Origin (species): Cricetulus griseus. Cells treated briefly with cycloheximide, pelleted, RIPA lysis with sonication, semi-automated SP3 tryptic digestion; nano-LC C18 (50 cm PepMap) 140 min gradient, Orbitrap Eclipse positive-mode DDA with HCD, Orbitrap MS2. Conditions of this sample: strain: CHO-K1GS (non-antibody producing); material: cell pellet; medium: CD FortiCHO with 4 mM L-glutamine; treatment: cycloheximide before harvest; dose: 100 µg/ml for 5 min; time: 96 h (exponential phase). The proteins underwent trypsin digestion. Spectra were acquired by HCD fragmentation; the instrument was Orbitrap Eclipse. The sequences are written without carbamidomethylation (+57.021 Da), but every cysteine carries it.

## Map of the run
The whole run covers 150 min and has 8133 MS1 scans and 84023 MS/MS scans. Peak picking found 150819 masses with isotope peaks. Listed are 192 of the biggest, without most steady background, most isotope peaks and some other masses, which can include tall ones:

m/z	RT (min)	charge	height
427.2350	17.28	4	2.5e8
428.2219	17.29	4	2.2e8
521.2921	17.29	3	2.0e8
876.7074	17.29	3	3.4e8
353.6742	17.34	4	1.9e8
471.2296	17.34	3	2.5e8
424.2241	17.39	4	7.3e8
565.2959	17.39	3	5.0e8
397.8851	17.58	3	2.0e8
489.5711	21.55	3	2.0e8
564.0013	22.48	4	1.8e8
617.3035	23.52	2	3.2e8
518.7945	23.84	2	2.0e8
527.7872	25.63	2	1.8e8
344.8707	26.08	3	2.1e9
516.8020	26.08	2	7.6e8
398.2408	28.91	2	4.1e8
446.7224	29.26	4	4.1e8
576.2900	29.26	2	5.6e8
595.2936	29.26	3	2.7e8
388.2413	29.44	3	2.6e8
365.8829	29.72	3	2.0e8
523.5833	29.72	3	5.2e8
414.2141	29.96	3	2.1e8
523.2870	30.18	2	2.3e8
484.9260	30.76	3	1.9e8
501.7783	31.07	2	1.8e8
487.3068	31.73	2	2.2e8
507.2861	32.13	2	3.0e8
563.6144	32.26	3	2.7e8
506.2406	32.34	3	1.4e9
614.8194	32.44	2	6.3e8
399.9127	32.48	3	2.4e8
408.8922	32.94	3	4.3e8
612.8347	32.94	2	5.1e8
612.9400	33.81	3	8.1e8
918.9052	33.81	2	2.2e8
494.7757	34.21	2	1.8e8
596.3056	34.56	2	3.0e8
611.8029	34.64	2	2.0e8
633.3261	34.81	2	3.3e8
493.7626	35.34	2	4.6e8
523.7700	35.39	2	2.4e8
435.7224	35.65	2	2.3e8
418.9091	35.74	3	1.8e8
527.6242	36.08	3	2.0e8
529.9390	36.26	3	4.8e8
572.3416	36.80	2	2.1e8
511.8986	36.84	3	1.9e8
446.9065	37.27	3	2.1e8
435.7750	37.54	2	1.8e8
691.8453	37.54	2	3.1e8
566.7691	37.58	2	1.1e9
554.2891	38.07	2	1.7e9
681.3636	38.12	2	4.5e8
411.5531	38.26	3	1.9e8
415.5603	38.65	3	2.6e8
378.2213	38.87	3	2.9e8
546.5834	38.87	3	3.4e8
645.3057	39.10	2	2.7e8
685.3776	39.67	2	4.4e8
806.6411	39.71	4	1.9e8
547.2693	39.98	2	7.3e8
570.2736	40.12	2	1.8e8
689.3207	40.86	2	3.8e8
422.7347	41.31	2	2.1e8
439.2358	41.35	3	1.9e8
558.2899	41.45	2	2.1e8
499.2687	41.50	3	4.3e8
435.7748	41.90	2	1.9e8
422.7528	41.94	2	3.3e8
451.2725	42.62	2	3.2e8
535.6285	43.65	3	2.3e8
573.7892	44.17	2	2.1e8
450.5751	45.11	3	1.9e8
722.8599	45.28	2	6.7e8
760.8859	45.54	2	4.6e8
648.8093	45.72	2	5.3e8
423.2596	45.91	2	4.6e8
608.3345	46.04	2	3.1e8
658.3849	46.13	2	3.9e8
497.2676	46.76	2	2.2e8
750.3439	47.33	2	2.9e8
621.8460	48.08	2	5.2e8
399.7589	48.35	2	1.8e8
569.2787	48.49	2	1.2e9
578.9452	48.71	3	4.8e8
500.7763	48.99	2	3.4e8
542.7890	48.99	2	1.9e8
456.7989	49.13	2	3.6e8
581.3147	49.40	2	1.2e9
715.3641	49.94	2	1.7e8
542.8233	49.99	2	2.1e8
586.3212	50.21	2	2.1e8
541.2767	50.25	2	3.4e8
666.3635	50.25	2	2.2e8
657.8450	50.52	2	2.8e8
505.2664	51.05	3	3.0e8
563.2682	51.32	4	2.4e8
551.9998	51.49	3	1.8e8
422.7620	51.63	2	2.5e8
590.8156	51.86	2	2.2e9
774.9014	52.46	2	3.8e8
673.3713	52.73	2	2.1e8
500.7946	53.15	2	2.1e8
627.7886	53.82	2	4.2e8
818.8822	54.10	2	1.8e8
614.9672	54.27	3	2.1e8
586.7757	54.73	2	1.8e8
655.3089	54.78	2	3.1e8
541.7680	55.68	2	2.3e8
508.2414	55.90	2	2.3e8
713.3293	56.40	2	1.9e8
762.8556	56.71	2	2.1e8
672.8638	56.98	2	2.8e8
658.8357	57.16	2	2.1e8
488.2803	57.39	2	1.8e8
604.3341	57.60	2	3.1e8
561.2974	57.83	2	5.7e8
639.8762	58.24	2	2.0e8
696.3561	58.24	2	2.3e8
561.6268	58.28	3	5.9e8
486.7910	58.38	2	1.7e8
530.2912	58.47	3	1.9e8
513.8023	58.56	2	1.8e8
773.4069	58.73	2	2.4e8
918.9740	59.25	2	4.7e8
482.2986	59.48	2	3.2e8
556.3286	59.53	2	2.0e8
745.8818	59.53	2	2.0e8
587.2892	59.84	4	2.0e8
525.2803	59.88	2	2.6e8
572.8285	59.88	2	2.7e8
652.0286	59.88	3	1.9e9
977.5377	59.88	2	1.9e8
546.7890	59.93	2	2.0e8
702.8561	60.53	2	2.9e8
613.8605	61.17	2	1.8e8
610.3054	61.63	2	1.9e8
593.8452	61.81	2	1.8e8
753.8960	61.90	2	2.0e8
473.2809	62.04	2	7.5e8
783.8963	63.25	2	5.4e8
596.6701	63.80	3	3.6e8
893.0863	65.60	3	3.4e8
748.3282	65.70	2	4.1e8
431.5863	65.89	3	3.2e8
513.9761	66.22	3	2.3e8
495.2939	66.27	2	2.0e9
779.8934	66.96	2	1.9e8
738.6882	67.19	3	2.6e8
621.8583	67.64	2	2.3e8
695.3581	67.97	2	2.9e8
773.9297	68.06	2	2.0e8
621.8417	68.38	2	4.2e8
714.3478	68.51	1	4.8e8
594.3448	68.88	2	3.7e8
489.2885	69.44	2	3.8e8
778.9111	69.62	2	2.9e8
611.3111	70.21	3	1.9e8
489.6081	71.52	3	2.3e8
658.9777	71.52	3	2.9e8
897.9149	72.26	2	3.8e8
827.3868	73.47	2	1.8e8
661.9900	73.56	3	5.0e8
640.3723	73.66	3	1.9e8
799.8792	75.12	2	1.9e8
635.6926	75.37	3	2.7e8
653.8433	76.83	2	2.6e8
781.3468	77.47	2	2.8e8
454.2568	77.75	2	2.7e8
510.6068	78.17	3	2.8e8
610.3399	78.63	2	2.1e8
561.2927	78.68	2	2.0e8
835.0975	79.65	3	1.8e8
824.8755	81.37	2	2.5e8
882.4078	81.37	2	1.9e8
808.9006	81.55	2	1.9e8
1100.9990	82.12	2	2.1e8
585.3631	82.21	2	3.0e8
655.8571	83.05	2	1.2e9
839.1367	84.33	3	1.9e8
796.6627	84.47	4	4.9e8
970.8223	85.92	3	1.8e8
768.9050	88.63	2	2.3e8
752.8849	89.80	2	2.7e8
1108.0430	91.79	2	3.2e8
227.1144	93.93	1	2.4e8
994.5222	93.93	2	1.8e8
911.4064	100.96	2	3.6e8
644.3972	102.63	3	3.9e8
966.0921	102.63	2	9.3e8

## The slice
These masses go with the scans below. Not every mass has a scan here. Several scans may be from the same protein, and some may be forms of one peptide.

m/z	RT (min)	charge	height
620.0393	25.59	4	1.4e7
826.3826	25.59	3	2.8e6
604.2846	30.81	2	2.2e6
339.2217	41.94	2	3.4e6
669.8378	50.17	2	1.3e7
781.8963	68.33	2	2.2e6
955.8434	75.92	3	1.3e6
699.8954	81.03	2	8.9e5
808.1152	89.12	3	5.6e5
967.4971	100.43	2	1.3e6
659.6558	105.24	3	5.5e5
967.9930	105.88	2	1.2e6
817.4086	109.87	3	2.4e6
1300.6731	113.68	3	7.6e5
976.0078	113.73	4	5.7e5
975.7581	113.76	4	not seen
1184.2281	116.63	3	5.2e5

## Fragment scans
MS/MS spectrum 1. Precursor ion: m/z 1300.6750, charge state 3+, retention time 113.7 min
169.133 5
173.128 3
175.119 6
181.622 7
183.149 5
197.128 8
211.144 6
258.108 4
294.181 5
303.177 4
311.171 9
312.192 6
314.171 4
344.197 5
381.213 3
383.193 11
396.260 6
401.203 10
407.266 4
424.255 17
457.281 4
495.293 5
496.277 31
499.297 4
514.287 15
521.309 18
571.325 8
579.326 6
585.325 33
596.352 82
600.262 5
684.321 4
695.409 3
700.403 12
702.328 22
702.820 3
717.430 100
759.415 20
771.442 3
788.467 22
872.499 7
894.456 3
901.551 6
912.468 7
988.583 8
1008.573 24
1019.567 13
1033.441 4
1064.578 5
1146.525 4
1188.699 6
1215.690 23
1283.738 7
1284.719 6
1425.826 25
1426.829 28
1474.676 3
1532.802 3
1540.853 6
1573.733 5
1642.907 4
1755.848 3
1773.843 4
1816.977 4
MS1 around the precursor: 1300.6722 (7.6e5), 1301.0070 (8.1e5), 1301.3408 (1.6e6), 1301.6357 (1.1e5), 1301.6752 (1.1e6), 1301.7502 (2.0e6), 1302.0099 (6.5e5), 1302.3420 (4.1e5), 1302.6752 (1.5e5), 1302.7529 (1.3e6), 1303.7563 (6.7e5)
Peak assignments:
ion	m/z
y(5)	596.35
y(12) isotope	1426.83
y(12)	1425.83
y(10)	1215.69
y(6)	759.42
y(8)	1019.57
y(7)	872.50
y(1)	175.12
int. PLT	312.19
y(13)	1540.85
y(5)-NH3	579.33
int. PVF	344.20
int. PVSSND	600.26
int. PPV	294.18
int. PLPV	407.27
y(4)	499.30
y(2)	303.18
int. LPVF	457.28
b(18)	1773.84
b(18)-H2O	1755.85
a(2)	173.13
Possible identities:
* TVPVSSNDTSSSALQEAVPLTSSTDPLPVFLYPPVQR (90%)
From: Pogo transposable element with ZNF domain (Pogz, G3H306)

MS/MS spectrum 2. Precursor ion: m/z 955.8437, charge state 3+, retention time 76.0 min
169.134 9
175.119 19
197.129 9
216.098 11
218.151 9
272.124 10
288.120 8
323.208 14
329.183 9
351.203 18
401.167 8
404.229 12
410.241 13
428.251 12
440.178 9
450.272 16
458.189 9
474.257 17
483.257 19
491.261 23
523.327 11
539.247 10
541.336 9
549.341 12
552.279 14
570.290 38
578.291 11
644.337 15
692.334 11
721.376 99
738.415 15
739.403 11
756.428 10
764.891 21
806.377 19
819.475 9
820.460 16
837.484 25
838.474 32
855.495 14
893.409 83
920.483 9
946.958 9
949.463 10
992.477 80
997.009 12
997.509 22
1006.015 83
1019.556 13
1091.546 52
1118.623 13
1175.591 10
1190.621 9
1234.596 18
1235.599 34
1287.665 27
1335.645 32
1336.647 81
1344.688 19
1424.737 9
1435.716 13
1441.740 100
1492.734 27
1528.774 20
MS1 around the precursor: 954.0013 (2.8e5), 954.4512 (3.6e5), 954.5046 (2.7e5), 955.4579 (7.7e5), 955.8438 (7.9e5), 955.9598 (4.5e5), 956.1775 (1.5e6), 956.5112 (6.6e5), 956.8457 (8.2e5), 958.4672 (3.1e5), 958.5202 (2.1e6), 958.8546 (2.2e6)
Peak assignments:
ion	m/z
y(14)	1441.74
y(14) 2+	721.38
y(20) 2+	1006.02
y(8)	893.41
y(9)	992.48
y(10)	1091.55
int. PSLGQS	570.29
b(8)-NH3	838.47
y(12)	1287.67
b(8)-H2O	837.48
y(4)	491.26
y(20)-NH3 2+	997.51
y(15) 2+	764.89
y(15)	1528.77
y(1)	175.12
y(7)	806.38
y(13)	1344.69
int. PSLGQ	483.26
int. PGPV	351.20
int. PGPVV	450.27
b(7)-H2O	738.42
y(12) 2+	644.34
b(8)	855.50
b(4)-H2O	410.24
int. PGPVVV	549.34
y(20)-H2O 2+	997.01
b(4)	428.25
y(3)	404.23
y(6)	692.33
b(7)-NH3	739.40
y(5)	578.29
int. NT	216.10
b(5)-H2O	523.33
b(7)	756.43
b(5)	541.34
y(11)	1190.62
int. VP-CO	169.13
int. VP	197.13
int. NTL	329.18
Possible identities:
* LVNTLNTVPSLGQSPGPVVVSNNSSTQR (99%)
From: Pogo transposable element with ZNF domain (Pogz, G3H306)

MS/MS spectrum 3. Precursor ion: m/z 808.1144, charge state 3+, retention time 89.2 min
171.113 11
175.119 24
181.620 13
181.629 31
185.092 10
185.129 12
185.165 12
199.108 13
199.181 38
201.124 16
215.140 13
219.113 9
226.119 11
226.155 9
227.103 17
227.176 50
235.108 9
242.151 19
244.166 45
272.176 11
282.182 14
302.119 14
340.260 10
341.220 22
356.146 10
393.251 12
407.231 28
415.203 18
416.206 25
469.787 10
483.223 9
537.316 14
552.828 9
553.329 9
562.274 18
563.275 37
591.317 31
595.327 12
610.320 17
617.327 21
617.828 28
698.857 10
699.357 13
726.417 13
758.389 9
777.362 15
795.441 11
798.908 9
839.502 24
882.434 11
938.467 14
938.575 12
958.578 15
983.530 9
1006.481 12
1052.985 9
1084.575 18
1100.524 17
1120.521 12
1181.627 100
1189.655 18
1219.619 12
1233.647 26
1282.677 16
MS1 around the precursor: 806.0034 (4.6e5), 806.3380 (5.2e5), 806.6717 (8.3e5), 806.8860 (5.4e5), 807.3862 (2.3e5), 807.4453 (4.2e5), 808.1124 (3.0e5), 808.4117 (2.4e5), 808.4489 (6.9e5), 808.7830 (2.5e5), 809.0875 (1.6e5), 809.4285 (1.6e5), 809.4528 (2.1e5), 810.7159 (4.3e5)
Peak assignments:
ion	m/z
y(10)	1181.63
b(2)	227.18
y(2)	244.17
a(2)	199.18
y(10) 2+	591.32
y(3)	407.23
b(8)	839.50
y(9)	1084.58
y(11)	1282.68
b(7)	726.42
b(9)	938.58
y(6)	795.44
b(3)	340.26
y(2)-H2O	226.16
y(8)	983.53
Possible identities:
* LIIQSNGLVTTTPTSTQFLYPK (99%)
From: Transcription factor JunD (LOC113833392, A0A061INE7)

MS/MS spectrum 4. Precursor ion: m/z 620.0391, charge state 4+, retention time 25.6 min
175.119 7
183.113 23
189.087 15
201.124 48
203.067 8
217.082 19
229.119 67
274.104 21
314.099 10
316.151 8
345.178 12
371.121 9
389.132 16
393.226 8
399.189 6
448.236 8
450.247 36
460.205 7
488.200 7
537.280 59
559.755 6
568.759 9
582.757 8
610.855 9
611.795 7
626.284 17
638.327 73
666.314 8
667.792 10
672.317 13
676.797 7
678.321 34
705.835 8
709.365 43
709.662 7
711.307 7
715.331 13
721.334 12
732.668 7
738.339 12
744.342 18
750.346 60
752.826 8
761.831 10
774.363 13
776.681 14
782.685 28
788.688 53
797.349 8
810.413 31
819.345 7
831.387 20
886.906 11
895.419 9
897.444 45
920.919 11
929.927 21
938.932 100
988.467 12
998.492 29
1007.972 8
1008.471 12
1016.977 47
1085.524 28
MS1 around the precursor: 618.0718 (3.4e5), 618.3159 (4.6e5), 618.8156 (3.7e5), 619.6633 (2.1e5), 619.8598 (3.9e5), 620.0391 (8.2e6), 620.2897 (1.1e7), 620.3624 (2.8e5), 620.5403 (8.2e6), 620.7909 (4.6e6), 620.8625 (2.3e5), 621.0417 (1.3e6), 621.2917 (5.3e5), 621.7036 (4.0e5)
Peak assignments:
ion	m/z
y(18) 2+	938.93
y(6)	638.33
b(2)	229.12
y(22) 3+	750.35
y(5)	537.28
y(23) 3+	788.69
a(2)	201.12
y(20) 2+	1016.98
y(9)	897.44
y(7)	709.37
y(4)	450.25
y(20) 3+	678.32
y(8)	810.41
y(10)	998.49
y(11)	1085.52
int. SEG	274.10
y(18)-H2O 2+	929.93
y(16) 2+	831.39
int. SE	217.08
int. DSEG	389.13
int. TS	189.09
y(15) 2+	774.36
y(21) 3+	721.33
y(19) 2+	988.47
y(20)-NH3 2+	1008.47
y(17)-NH3 2+	886.91
y(17) 2+	895.42
y(14) 2+	705.84
b(3)	316.15
int. DS	203.07
y(20)-H2O 2+	1007.97
y(3)	393.23
y(1)	175.12
y(12) 2+	611.80
Possible identities:
* IDSEGVSQNHTSHSTSTATSGFAR (99%)
From: Peroxisomal multifunctional enzyme type 2 (H671_2g5588, A0A061IM51)

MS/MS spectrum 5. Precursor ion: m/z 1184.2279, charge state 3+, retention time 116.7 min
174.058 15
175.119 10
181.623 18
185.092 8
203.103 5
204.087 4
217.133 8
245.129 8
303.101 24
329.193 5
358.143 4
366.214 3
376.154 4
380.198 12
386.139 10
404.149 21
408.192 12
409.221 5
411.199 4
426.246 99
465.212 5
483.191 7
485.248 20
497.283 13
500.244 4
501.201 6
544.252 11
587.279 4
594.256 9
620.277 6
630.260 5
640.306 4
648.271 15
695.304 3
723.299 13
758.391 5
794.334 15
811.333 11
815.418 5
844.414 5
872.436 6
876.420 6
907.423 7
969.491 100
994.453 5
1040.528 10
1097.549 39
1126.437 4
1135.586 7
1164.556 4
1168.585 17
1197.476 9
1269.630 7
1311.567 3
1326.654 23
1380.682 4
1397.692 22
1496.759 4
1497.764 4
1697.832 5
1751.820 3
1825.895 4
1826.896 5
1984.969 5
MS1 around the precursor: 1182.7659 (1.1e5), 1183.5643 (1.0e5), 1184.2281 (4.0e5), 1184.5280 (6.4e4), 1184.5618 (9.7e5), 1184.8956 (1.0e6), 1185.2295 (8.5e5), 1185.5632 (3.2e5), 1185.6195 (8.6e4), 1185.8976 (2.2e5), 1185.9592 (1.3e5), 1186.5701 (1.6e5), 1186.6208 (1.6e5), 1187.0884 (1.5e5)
Peak assignments:
ion	m/z
y(11)	969.49
y(4)	426.25
y(13)	1097.55
b(2)	303.10
y(16)	1326.65
y(17)	1397.69
b(3)	404.15
y(11) 2+	485.25
y(14)	1168.59
b(1)	174.06
b(5)	648.27
y(5)	497.28
int. PFYGEE	723.30
int. PFY	408.19
b(6)	811.33
y(1)	175.12
y(12)	1040.53
b(3)-H2O	386.14
b(10)	1197.48
int. PFYGE	594.26
int. PF	245.13
int. PF-CO	217.13
b(4)-H2O	483.19
y(15)	1269.63
y(21)-NH3 2+	876.42
y(10)	872.44
b(4)	501.20
a(5)	620.28
y(3)	329.19
y(22) isotope	1826.90
int. PFYG	465.21
y(8)	758.39
b(5)-H2O	630.26
y(20)	1697.83
y(9)	815.42
y(4)-NH3	409.22
y(22)	1825.90
a(3)	376.15
b(9)	1126.44
y(18) isotope	1497.76
y(18)	1496.76
Possible identities:
* (ac)-METPFYGEEALSGLSAGASNVAGTAGAPGGGGFAPPGR (99%)
From: Transcription factor JunD (LOC113833392, A0A061INE7)

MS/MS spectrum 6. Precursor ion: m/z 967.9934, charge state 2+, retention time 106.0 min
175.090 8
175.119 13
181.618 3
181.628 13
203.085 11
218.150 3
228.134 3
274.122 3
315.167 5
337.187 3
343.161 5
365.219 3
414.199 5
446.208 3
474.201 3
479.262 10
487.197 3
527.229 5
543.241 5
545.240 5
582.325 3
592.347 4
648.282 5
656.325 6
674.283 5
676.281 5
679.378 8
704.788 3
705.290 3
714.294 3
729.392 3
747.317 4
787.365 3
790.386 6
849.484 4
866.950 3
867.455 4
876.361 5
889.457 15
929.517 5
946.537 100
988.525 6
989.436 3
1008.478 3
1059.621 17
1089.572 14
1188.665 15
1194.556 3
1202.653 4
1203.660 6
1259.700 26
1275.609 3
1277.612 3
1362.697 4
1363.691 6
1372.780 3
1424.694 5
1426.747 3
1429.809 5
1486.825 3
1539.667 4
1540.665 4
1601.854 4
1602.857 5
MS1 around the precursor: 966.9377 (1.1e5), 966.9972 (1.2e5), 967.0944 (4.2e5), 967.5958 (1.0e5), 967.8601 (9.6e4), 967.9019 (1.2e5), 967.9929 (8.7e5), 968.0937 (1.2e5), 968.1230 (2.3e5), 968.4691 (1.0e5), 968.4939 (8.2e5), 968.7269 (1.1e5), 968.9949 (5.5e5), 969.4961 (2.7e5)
Peak assignments:
ion	m/z
y(9)	946.54
y(12)	1259.70
y(10)	1059.62
y(11)	1188.67
b(2)	203.09
y(4)	479.26
y(6)	679.38
a(2)	175.09
b(9)	876.36
y(16) isotope	1602.86
int. N(deam)GGL	343.16
y(9)-NH3	929.52
b(7)	676.28
y(14)	1429.81
int. SIN	315.17
a(7)	648.28
y(16)	1601.85
b(8)	747.32
y(17) 2+ isotope	867.46
y(5)	592.35
y(8)	849.48
y(13)	1372.78
y(15)	1486.83
int. PGLSIN	582.33
y(2)	218.15
int. IN	228.13
y(17) 2+	866.95
b(10)	989.44
y(3)	365.22
Possible identities:
* AMMN(deam)GGLAEIPGLSINFAK (99%)
From: Peroxisomal multifunctional enzyme type 2 (H671_2g5588, A0A061IM51)

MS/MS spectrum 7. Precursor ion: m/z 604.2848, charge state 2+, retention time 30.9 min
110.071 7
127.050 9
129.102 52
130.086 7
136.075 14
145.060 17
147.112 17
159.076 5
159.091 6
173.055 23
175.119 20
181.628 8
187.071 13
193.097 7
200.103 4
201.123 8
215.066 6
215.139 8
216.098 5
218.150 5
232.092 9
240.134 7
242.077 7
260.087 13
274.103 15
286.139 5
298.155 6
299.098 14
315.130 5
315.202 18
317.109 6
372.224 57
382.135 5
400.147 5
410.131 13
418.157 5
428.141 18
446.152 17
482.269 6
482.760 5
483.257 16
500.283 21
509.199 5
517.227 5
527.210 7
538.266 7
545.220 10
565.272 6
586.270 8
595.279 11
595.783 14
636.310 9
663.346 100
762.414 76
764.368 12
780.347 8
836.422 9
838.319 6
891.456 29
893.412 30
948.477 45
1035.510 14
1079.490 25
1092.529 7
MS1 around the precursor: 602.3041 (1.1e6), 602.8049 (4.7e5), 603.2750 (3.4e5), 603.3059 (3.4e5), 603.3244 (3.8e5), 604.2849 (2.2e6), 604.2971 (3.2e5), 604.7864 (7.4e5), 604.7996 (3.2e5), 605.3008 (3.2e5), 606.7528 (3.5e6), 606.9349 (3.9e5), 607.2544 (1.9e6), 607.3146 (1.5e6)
Peak assignments:
ion	m/z
y(6)	663.35
y(7)	762.41
y(4)	372.22
y(1)-H2O	129.10
y(9)	948.48
y(8)	891.46
b(2)	173.06
y(5)	500.28
y(3)	315.20
b(5)-H2O	428.14
y(1)	147.11
a(2)	145.06
b(5)	446.15
y(5)-NH3	483.26
int. SGE	274.10
b(4)-H2O	299.10
immonium Y	136.08
parent-H2O 2+ isotope	595.78
y(10)	1035.51
int. GE	187.07
b(3)	260.09
parent-H2O 2+	595.28
b(6)	545.22
a(3)	232.09
y(2)-NH3	201.12
y(1)-NH3	130.09
b(3)-H2O	242.08
y(11)	1092.53
b(6)-H2O	527.21
b(4)	317.11
a(5)	418.16
y(2)	218.15
a(6)	517.23
int. GE-CO	159.08
int. GEV	286.14
Possible identities:
* N(deam)GSGEVYQGPAK (99%)
From: Peroxisomal multifunctional enzyme type 2 (H671_2g5588, A0A061IM51)

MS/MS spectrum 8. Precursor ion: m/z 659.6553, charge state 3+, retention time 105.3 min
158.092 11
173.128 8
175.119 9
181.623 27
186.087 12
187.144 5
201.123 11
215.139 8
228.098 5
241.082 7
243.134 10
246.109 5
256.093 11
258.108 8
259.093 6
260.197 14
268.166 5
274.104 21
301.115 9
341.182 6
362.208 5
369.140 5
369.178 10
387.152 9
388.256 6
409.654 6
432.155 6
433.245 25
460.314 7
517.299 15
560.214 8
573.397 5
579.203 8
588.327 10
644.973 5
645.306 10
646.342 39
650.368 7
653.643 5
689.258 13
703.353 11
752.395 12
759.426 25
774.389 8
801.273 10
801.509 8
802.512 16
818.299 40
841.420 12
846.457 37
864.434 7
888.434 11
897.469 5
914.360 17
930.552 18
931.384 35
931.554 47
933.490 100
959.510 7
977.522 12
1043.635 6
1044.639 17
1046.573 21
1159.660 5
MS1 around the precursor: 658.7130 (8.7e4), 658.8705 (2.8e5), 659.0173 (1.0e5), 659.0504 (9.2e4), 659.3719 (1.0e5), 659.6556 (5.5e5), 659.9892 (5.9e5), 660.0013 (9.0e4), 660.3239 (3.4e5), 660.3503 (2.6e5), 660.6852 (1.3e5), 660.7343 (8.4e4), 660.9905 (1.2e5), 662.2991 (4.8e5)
Peak assignments:
ion	m/z
y(8)	933.49
b(7)	818.30
y(5)	646.34
y(7)	846.46
b(8)	931.38
y(6)	759.43
y(9)	1046.57
b(8)-NH3	914.36
y(4)	517.30
y(2)	260.20
b(6)	689.26
b(2)	186.09
int. IS	201.12
a(2)	158.09
int. EL	243.13
b(7)-NH3	801.27
int. QEE	387.15
b(3)	301.12
b(5)	560.21
int. IS-CO	173.13
int. EL-CO	215.14
int. QE	258.11
int. EE-H2O	241.08
y(3)	388.26
int. EE	259.09
b(4)	432.16
int. QEE-H2O	369.14
y(10)	1159.66
Possible identities:
* NADMQEELISSLEEQLK (99%)
From: Pogo transposable element with ZNF domain (Pogz, G3H306)
Probably mixed in: DGTIEDIITVLK [z=2] - b(3) 274.10, y(4) 460.31, y(5) 573.40, y(7) 801.51, y(8) 930.55, y(9) 1043.64

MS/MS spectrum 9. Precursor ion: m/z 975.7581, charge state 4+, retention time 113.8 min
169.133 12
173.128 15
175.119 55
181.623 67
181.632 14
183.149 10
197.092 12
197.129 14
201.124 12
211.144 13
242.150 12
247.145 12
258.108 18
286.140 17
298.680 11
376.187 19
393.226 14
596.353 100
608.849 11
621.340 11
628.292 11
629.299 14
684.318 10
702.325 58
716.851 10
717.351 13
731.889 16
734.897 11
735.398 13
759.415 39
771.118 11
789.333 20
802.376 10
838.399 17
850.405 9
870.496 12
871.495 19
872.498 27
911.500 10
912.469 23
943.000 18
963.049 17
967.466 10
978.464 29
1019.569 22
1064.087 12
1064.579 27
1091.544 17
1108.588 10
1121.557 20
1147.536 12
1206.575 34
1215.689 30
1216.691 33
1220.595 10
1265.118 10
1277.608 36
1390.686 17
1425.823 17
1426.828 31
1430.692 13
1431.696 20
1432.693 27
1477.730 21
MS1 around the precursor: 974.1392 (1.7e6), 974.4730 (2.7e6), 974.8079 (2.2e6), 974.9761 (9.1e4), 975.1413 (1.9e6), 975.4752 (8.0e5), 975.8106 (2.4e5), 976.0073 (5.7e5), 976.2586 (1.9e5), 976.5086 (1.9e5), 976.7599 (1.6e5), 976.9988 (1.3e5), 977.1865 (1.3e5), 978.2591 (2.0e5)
Same neutral mass as scan 1, at another charge and at about the same time. The peaks in common include that scan's y(1), y(5), y(6), y(7), y(8), y(10) and y(12).
Peak assignments:
ion	m/z
y(5)	596.35
y(1)	175.12
y(6)	759.42
y(10) isotope	1216.69
y(10)	1215.69
y(19) 2+ isotope	1064.58
y(7)	872.50
y(8)	1019.57
y(12)	1425.82
a(2)	173.13
b(2)	201.12
y(19) 2+	1064.09
y(5) 2+	298.68
Possible identities:
* TVPVSSNDTSSSALQEAVPLTSSTDPLPVFLYPPVQR (90%)
From: Pogo transposable element with ZNF domain (Pogz, G3H306)

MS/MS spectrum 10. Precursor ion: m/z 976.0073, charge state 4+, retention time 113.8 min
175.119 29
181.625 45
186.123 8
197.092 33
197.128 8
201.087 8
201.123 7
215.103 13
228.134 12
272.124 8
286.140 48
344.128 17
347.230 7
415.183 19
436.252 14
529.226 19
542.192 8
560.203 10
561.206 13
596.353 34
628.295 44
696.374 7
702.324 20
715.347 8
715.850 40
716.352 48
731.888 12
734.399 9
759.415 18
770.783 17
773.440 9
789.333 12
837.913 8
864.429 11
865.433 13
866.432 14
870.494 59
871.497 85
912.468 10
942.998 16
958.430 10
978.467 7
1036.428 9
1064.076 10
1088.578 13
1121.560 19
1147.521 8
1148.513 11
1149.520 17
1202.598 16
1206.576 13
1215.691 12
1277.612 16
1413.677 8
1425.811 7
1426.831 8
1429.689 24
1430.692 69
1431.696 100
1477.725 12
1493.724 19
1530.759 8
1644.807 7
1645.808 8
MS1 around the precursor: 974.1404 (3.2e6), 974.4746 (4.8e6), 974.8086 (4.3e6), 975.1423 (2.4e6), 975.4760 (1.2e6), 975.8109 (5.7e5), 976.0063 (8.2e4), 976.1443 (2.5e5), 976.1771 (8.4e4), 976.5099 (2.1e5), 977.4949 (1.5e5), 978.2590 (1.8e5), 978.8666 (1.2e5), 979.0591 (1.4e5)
Peak assignments:
ion	m/z
y(5)	596.35
y(1)	175.12
y(6)	759.42
y(10)	1215.69
y(19) 2+	1064.08
b(2)	201.12
Possible identities:
* TVPVSSNDTSSSALQEAVPLTSSTDPLPVFLYPPVQR with an M+1 precursor (60%)
From: Pogo transposable element with ZNF domain (Pogz, G3H306), if the peptide is right

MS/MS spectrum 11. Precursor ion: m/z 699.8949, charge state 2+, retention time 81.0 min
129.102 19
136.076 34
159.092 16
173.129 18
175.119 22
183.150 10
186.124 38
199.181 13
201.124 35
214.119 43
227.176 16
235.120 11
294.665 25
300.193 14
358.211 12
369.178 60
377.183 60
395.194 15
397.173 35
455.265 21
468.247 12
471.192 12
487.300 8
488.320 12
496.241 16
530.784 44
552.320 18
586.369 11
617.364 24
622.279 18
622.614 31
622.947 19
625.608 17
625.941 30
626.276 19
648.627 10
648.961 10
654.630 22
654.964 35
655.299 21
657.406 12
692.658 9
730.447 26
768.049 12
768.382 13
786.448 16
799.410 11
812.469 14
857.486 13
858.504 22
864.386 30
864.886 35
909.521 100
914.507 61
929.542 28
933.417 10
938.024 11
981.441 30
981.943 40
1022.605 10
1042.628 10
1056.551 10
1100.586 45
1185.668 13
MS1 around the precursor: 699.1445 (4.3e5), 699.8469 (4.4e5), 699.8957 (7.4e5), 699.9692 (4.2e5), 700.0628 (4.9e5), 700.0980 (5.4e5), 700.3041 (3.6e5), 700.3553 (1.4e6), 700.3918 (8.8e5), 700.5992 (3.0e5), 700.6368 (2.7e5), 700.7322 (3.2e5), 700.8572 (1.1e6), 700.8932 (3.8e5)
Peak assignments:
ion	m/z
y(8)	909.52
b(3)	377.18
b(2)	214.12
a(2)	186.12
immonium Y	136.08
y(8) 2+	455.27
y(1)-H2O	129.10
int. PPPFL	552.32
y(7)	812.47
y(10)	1185.67
y(3)	358.21
y(9)	1022.61
Possible identities:
* NVYLPPPFLPNK (90%)
From: Pogo transposable element with ZNF domain (Pogz, G3H306)

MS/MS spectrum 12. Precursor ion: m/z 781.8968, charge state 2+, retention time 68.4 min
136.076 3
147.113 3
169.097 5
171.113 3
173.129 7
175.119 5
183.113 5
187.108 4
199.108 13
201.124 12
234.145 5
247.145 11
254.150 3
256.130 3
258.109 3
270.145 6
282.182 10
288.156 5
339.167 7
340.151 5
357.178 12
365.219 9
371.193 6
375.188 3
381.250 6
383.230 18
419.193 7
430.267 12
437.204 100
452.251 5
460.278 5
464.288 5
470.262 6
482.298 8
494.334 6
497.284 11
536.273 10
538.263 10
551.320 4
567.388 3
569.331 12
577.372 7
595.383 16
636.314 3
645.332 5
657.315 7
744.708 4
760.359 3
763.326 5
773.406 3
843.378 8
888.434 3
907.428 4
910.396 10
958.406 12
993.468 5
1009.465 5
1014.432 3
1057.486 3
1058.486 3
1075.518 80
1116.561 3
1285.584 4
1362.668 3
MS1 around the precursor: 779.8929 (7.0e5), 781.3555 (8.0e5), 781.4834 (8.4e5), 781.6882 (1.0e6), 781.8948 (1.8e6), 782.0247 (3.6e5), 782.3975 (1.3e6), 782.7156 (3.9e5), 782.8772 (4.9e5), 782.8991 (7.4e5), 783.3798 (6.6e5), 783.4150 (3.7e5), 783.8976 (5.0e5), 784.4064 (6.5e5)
Peak assignments:
ion	m/z
y(10)	1075.52
b(4)-H2O	357.18
b(2)	201.12
int. IPA	282.18
y(10) 2+	538.26
a(2)	173.13
b(3)-H2O	270.15
b(5)-H2O	470.26
b(2)-H2O	183.11
y(6)	645.33
b(3)	288.16
y(1)	175.12
y(8)	907.43
y(13)	1362.67
y(10)-NH3	1058.49
b(4)	375.19
y(7)	760.36
Possible identities:
* VTSSIPAFDLQDGGR (99%)
From: Pogo transposable element with ZNF domain (Pogz, G3H306)
Probably mixed in: VTAVDWHFEEAVDGECPPQR [z=3] - y(4) 497.28, y(5) 657.32, y(7) 843.38, y(8) 958.41, b(11) 1285.58

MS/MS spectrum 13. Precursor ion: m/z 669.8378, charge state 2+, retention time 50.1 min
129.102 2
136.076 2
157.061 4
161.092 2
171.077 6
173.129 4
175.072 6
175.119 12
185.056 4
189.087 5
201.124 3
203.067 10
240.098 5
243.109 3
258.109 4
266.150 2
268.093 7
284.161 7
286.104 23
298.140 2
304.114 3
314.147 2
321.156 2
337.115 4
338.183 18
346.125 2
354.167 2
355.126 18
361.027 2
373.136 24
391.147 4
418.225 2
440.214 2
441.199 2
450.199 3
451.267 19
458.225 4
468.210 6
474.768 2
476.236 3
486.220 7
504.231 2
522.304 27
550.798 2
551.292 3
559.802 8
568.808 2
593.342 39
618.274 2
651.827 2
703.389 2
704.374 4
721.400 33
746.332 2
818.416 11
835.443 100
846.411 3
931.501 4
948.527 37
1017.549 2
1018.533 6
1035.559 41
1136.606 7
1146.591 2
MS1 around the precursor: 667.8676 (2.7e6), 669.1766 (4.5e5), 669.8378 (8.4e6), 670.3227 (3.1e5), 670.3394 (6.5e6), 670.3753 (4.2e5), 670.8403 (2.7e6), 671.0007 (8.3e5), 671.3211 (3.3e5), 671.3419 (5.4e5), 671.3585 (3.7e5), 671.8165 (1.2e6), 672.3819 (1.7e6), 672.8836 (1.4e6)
Peak assignments:
ion	m/z
y(7)	835.44
y(9)	1035.56
y(5)	593.34
y(8)	948.53
y(6)	721.40
y(4)	522.30
b(4)-H2O	373.14
b(3)-H2O	286.10
y(3)	451.27
y(2)	338.18
y(1)	175.12
y(7)-NH3	818.42
b(2)	203.07
y(10)-H2O 2+	559.80
y(10)	1136.61
b(5)-H2O	486.22
a(2)	175.07
int. ST-H2O	171.08
y(9)-NH3	1018.53
int. ST	189.09
b(4)	391.15
y(6)-NH3	704.37
y(8)-NH3	931.50
b(2)-H2O	185.06
int. SL-CO	173.13
int. NQ	243.11
int. SL	201.12
b(3)	304.11
a(5)	476.24
b(5)	504.23
y(7) 2+	418.23
y(10) 2+	568.81
immonium Y	136.08
y(2)-NH3	321.16
y(9)-H2O	1017.55
b(7)	746.33
int. ST-CO	161.09
y(8) 2+	474.77
b(6)	618.27
int. NQA	314.15
Possible identities:
* DSTSLNQAALYR (99%)
From: Peroxisomal multifunctional enzyme type 2 (H671_2g5588, A0A061IM51)

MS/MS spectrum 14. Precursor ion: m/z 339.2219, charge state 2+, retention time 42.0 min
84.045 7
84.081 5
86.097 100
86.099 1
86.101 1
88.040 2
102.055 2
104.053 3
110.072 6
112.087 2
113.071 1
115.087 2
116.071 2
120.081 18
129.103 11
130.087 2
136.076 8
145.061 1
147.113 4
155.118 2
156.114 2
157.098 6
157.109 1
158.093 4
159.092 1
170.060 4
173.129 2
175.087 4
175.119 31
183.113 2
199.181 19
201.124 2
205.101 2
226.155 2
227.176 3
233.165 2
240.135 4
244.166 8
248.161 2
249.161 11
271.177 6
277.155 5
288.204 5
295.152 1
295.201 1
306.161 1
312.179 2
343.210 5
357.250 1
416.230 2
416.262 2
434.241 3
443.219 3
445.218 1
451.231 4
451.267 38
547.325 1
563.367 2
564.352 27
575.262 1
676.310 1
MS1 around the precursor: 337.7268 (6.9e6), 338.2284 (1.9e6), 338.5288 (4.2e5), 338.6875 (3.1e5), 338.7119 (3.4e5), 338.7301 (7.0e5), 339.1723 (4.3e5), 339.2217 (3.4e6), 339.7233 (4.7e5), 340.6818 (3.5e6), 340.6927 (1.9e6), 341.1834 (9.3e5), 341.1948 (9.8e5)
Peak assignments: none made
Possible identities: no confident match

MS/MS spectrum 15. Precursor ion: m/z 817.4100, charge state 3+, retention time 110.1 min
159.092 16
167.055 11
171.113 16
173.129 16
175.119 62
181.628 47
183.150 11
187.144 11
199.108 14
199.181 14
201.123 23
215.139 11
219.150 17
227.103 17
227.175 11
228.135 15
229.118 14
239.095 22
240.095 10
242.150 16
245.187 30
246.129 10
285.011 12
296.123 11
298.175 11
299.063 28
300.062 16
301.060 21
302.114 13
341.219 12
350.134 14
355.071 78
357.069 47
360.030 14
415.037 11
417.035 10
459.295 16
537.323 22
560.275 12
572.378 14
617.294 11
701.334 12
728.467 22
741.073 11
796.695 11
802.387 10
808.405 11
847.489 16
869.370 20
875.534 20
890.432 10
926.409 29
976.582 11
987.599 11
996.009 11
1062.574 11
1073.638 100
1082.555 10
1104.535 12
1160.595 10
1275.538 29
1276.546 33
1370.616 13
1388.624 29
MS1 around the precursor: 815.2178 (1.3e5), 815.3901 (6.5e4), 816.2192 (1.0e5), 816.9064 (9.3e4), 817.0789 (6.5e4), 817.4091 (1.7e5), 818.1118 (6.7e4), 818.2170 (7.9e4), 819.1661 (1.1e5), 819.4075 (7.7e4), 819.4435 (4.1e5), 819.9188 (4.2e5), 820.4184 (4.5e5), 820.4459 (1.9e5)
Peak assignments:
ion	m/z
y(10)	1073.64
y(10) 2+	537.32
y(7)	728.47
y(8)	875.53
b(8)	869.37
a(2)	219.15
y(4)	459.30
y(5)	572.38
y(9)	976.58
Possible identities:
* FVYEGSADFSCLPTFGVIIAQK with an M+1 precursor (90%)
From: Peroxisomal multifunctional enzyme type 2 (H671_2g5588, A0A061IM51)

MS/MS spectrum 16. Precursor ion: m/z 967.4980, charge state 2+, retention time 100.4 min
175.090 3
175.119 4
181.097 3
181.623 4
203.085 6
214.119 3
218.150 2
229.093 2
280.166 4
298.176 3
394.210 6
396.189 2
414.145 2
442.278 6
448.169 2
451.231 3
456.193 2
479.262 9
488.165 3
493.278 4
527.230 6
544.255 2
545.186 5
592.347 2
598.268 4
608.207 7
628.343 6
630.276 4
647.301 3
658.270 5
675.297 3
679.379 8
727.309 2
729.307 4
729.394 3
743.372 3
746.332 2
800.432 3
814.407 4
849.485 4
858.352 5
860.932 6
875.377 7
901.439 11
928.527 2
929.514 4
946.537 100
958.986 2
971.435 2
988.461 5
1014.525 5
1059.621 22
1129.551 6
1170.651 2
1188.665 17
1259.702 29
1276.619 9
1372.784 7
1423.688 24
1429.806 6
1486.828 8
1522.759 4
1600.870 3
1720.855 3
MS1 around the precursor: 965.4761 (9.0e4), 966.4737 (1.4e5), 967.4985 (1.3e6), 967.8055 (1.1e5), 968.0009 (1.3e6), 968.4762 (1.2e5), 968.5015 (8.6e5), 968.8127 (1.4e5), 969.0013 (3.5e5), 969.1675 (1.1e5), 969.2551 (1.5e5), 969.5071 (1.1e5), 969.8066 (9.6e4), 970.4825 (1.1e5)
Relative to scan 6, this peptide measures about 0.99 Da lighter. The peaks in common include that scan's y(8), y(9), y(10), y(11), y(12), y(13), y(14) and y(15). Shifted by that mass: scan 6's b(7) to 675.30, b(8) to 746.33, b(9) to 875.38, b(10) to 988.46, y(16) to 1600.87.
Peak assignments:
ion	m/z
y(9)	946.54
y(12)	1259.70
y(10)	1059.62
y(11)	1188.67
y(4)	479.26
y(6)	679.38
y(15)	1486.83
b(9)	875.38
y(13)	1372.78
y(14)	1429.81
b(2)	203.09
b(6)-NH3	545.19
b(7)-NH3	658.27
b(9)-NH3	858.35
b(10)	988.46
y(9)-NH3	929.51
b(8)-NH3	729.31
y(8)	849.49
a(2)	175.09
b(7)	675.30
y(16)	1600.87
a(7)	647.30
b(5)-NH3	488.17
b(4)	448.17
int. NGG	229.09
parent-NH3 2+	958.99
y(5)	592.35
b(10)-NH3	971.44
y(11)-H2O	1170.65
y(2)	218.15
b(8)	746.33
y(9)-H2O	928.53
Possible identities:
* AMMNGGLAEIPGLSINFAK (99%)
From: Peroxisomal multifunctional enzyme type 2 (H671_2g5588, A0A061IM51)
Probably mixed in: VNPTVFFDISADGEPLGR [z=2] - y(1) 175.12, b(2) 214.12, y(4) 442.28, y(6) 628.34, y(7) 743.37, y(8) 814.41, y(9) 901.44, y(10) 1014.53, y(11) 1129.55, y(12) 1276.62, y(13) 1423.69, y(14) 1522.76, y(16) 1720.86

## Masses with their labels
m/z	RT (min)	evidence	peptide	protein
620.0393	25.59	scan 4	IDSEGVSQNHTSHSTSTATSGFAR	Peroxisomal multifunctional enzyme type 2 (A0A061IM51)
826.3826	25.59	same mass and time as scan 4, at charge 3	IDSEGVSQNHTSHSTSTATSGFAR	Peroxisomal multifunctional enzyme type 2 (A0A061IM51)
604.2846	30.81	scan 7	N(deam)GSGEVYQGPAK	Peroxisomal multifunctional enzyme type 2 (A0A061IM51)
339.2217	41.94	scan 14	no label	-
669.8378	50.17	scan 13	DSTSLNQAALYR	Peroxisomal multifunctional enzyme type 2 (A0A061IM51)
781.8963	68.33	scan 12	VTSSIPAFDLQDGGR	Pogz
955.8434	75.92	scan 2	LVNTLNTVPSLGQSPGPVVVSNNSSTQR	Pogz
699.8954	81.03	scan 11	NVYLPPPFLPNK	Pogz
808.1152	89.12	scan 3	LIIQSNGLVTTTPTSTQFLYPK	Transcription factor JunD (A0A061INE7)
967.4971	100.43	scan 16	AMMNGGLAEIPGLSINFAK	Peroxisomal multifunctional enzyme type 2 (A0A061IM51)
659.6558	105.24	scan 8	NADMQEELISSLEEQLK	Pogz
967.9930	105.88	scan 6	AMMN(deam)GGLAEIPGLSINFAK	Peroxisomal multifunctional enzyme type 2 (A0A061IM51)
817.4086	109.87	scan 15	FVYEGSADFSCLPTFGVIIAQK with an M+1 precursor	Peroxisomal multifunctional enzyme type 2 (A0A061IM51)
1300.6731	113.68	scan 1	TVPVSSNDTSSSALQEAVPLTSSTDPLPVFLYPPVQR	Pogz
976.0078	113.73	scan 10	TVPVSSNDTSSSALQEAVPLTSSTDPLPVFLYPPVQR with an M+1 precursor (uncertain)	Pogz, if the peptide is right
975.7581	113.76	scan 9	TVPVSSNDTSSSALQEAVPLTSSTDPLPVFLYPPVQR	Pogz
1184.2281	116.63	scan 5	(ac)-METPFYGEEALSGLSAGASNVAGTAGAPGGGGFAPPGR	Transcription factor JunD (A0A061INE7)

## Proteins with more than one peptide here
- Scans 1, 2, 8, 9, 11 and 12: 5 peptides of Pogo transposable element with ZNF domain (Pogz, G3H306). These scans cover residues 320-347, 357-371, 696-732, 869-880 and 1340-1356 of its 1411 residues. Scan 10 may belong here too.
- Scans 3 and 5: 2 peptides of Transcription factor JunD (LOC113833392, A0A061INE7). These scans cover residues 1-38 and 106-127 of its 341 residues.
- Scans 4, 6, 7, 13, 15 and 16: 5 peptides of Peroxisomal multifunctional enzyme type 2 (H671_2g5588, A0A061IM51). These scans cover residues 302-325, 362-402, 494-505 and 709-720 of its 775 residues.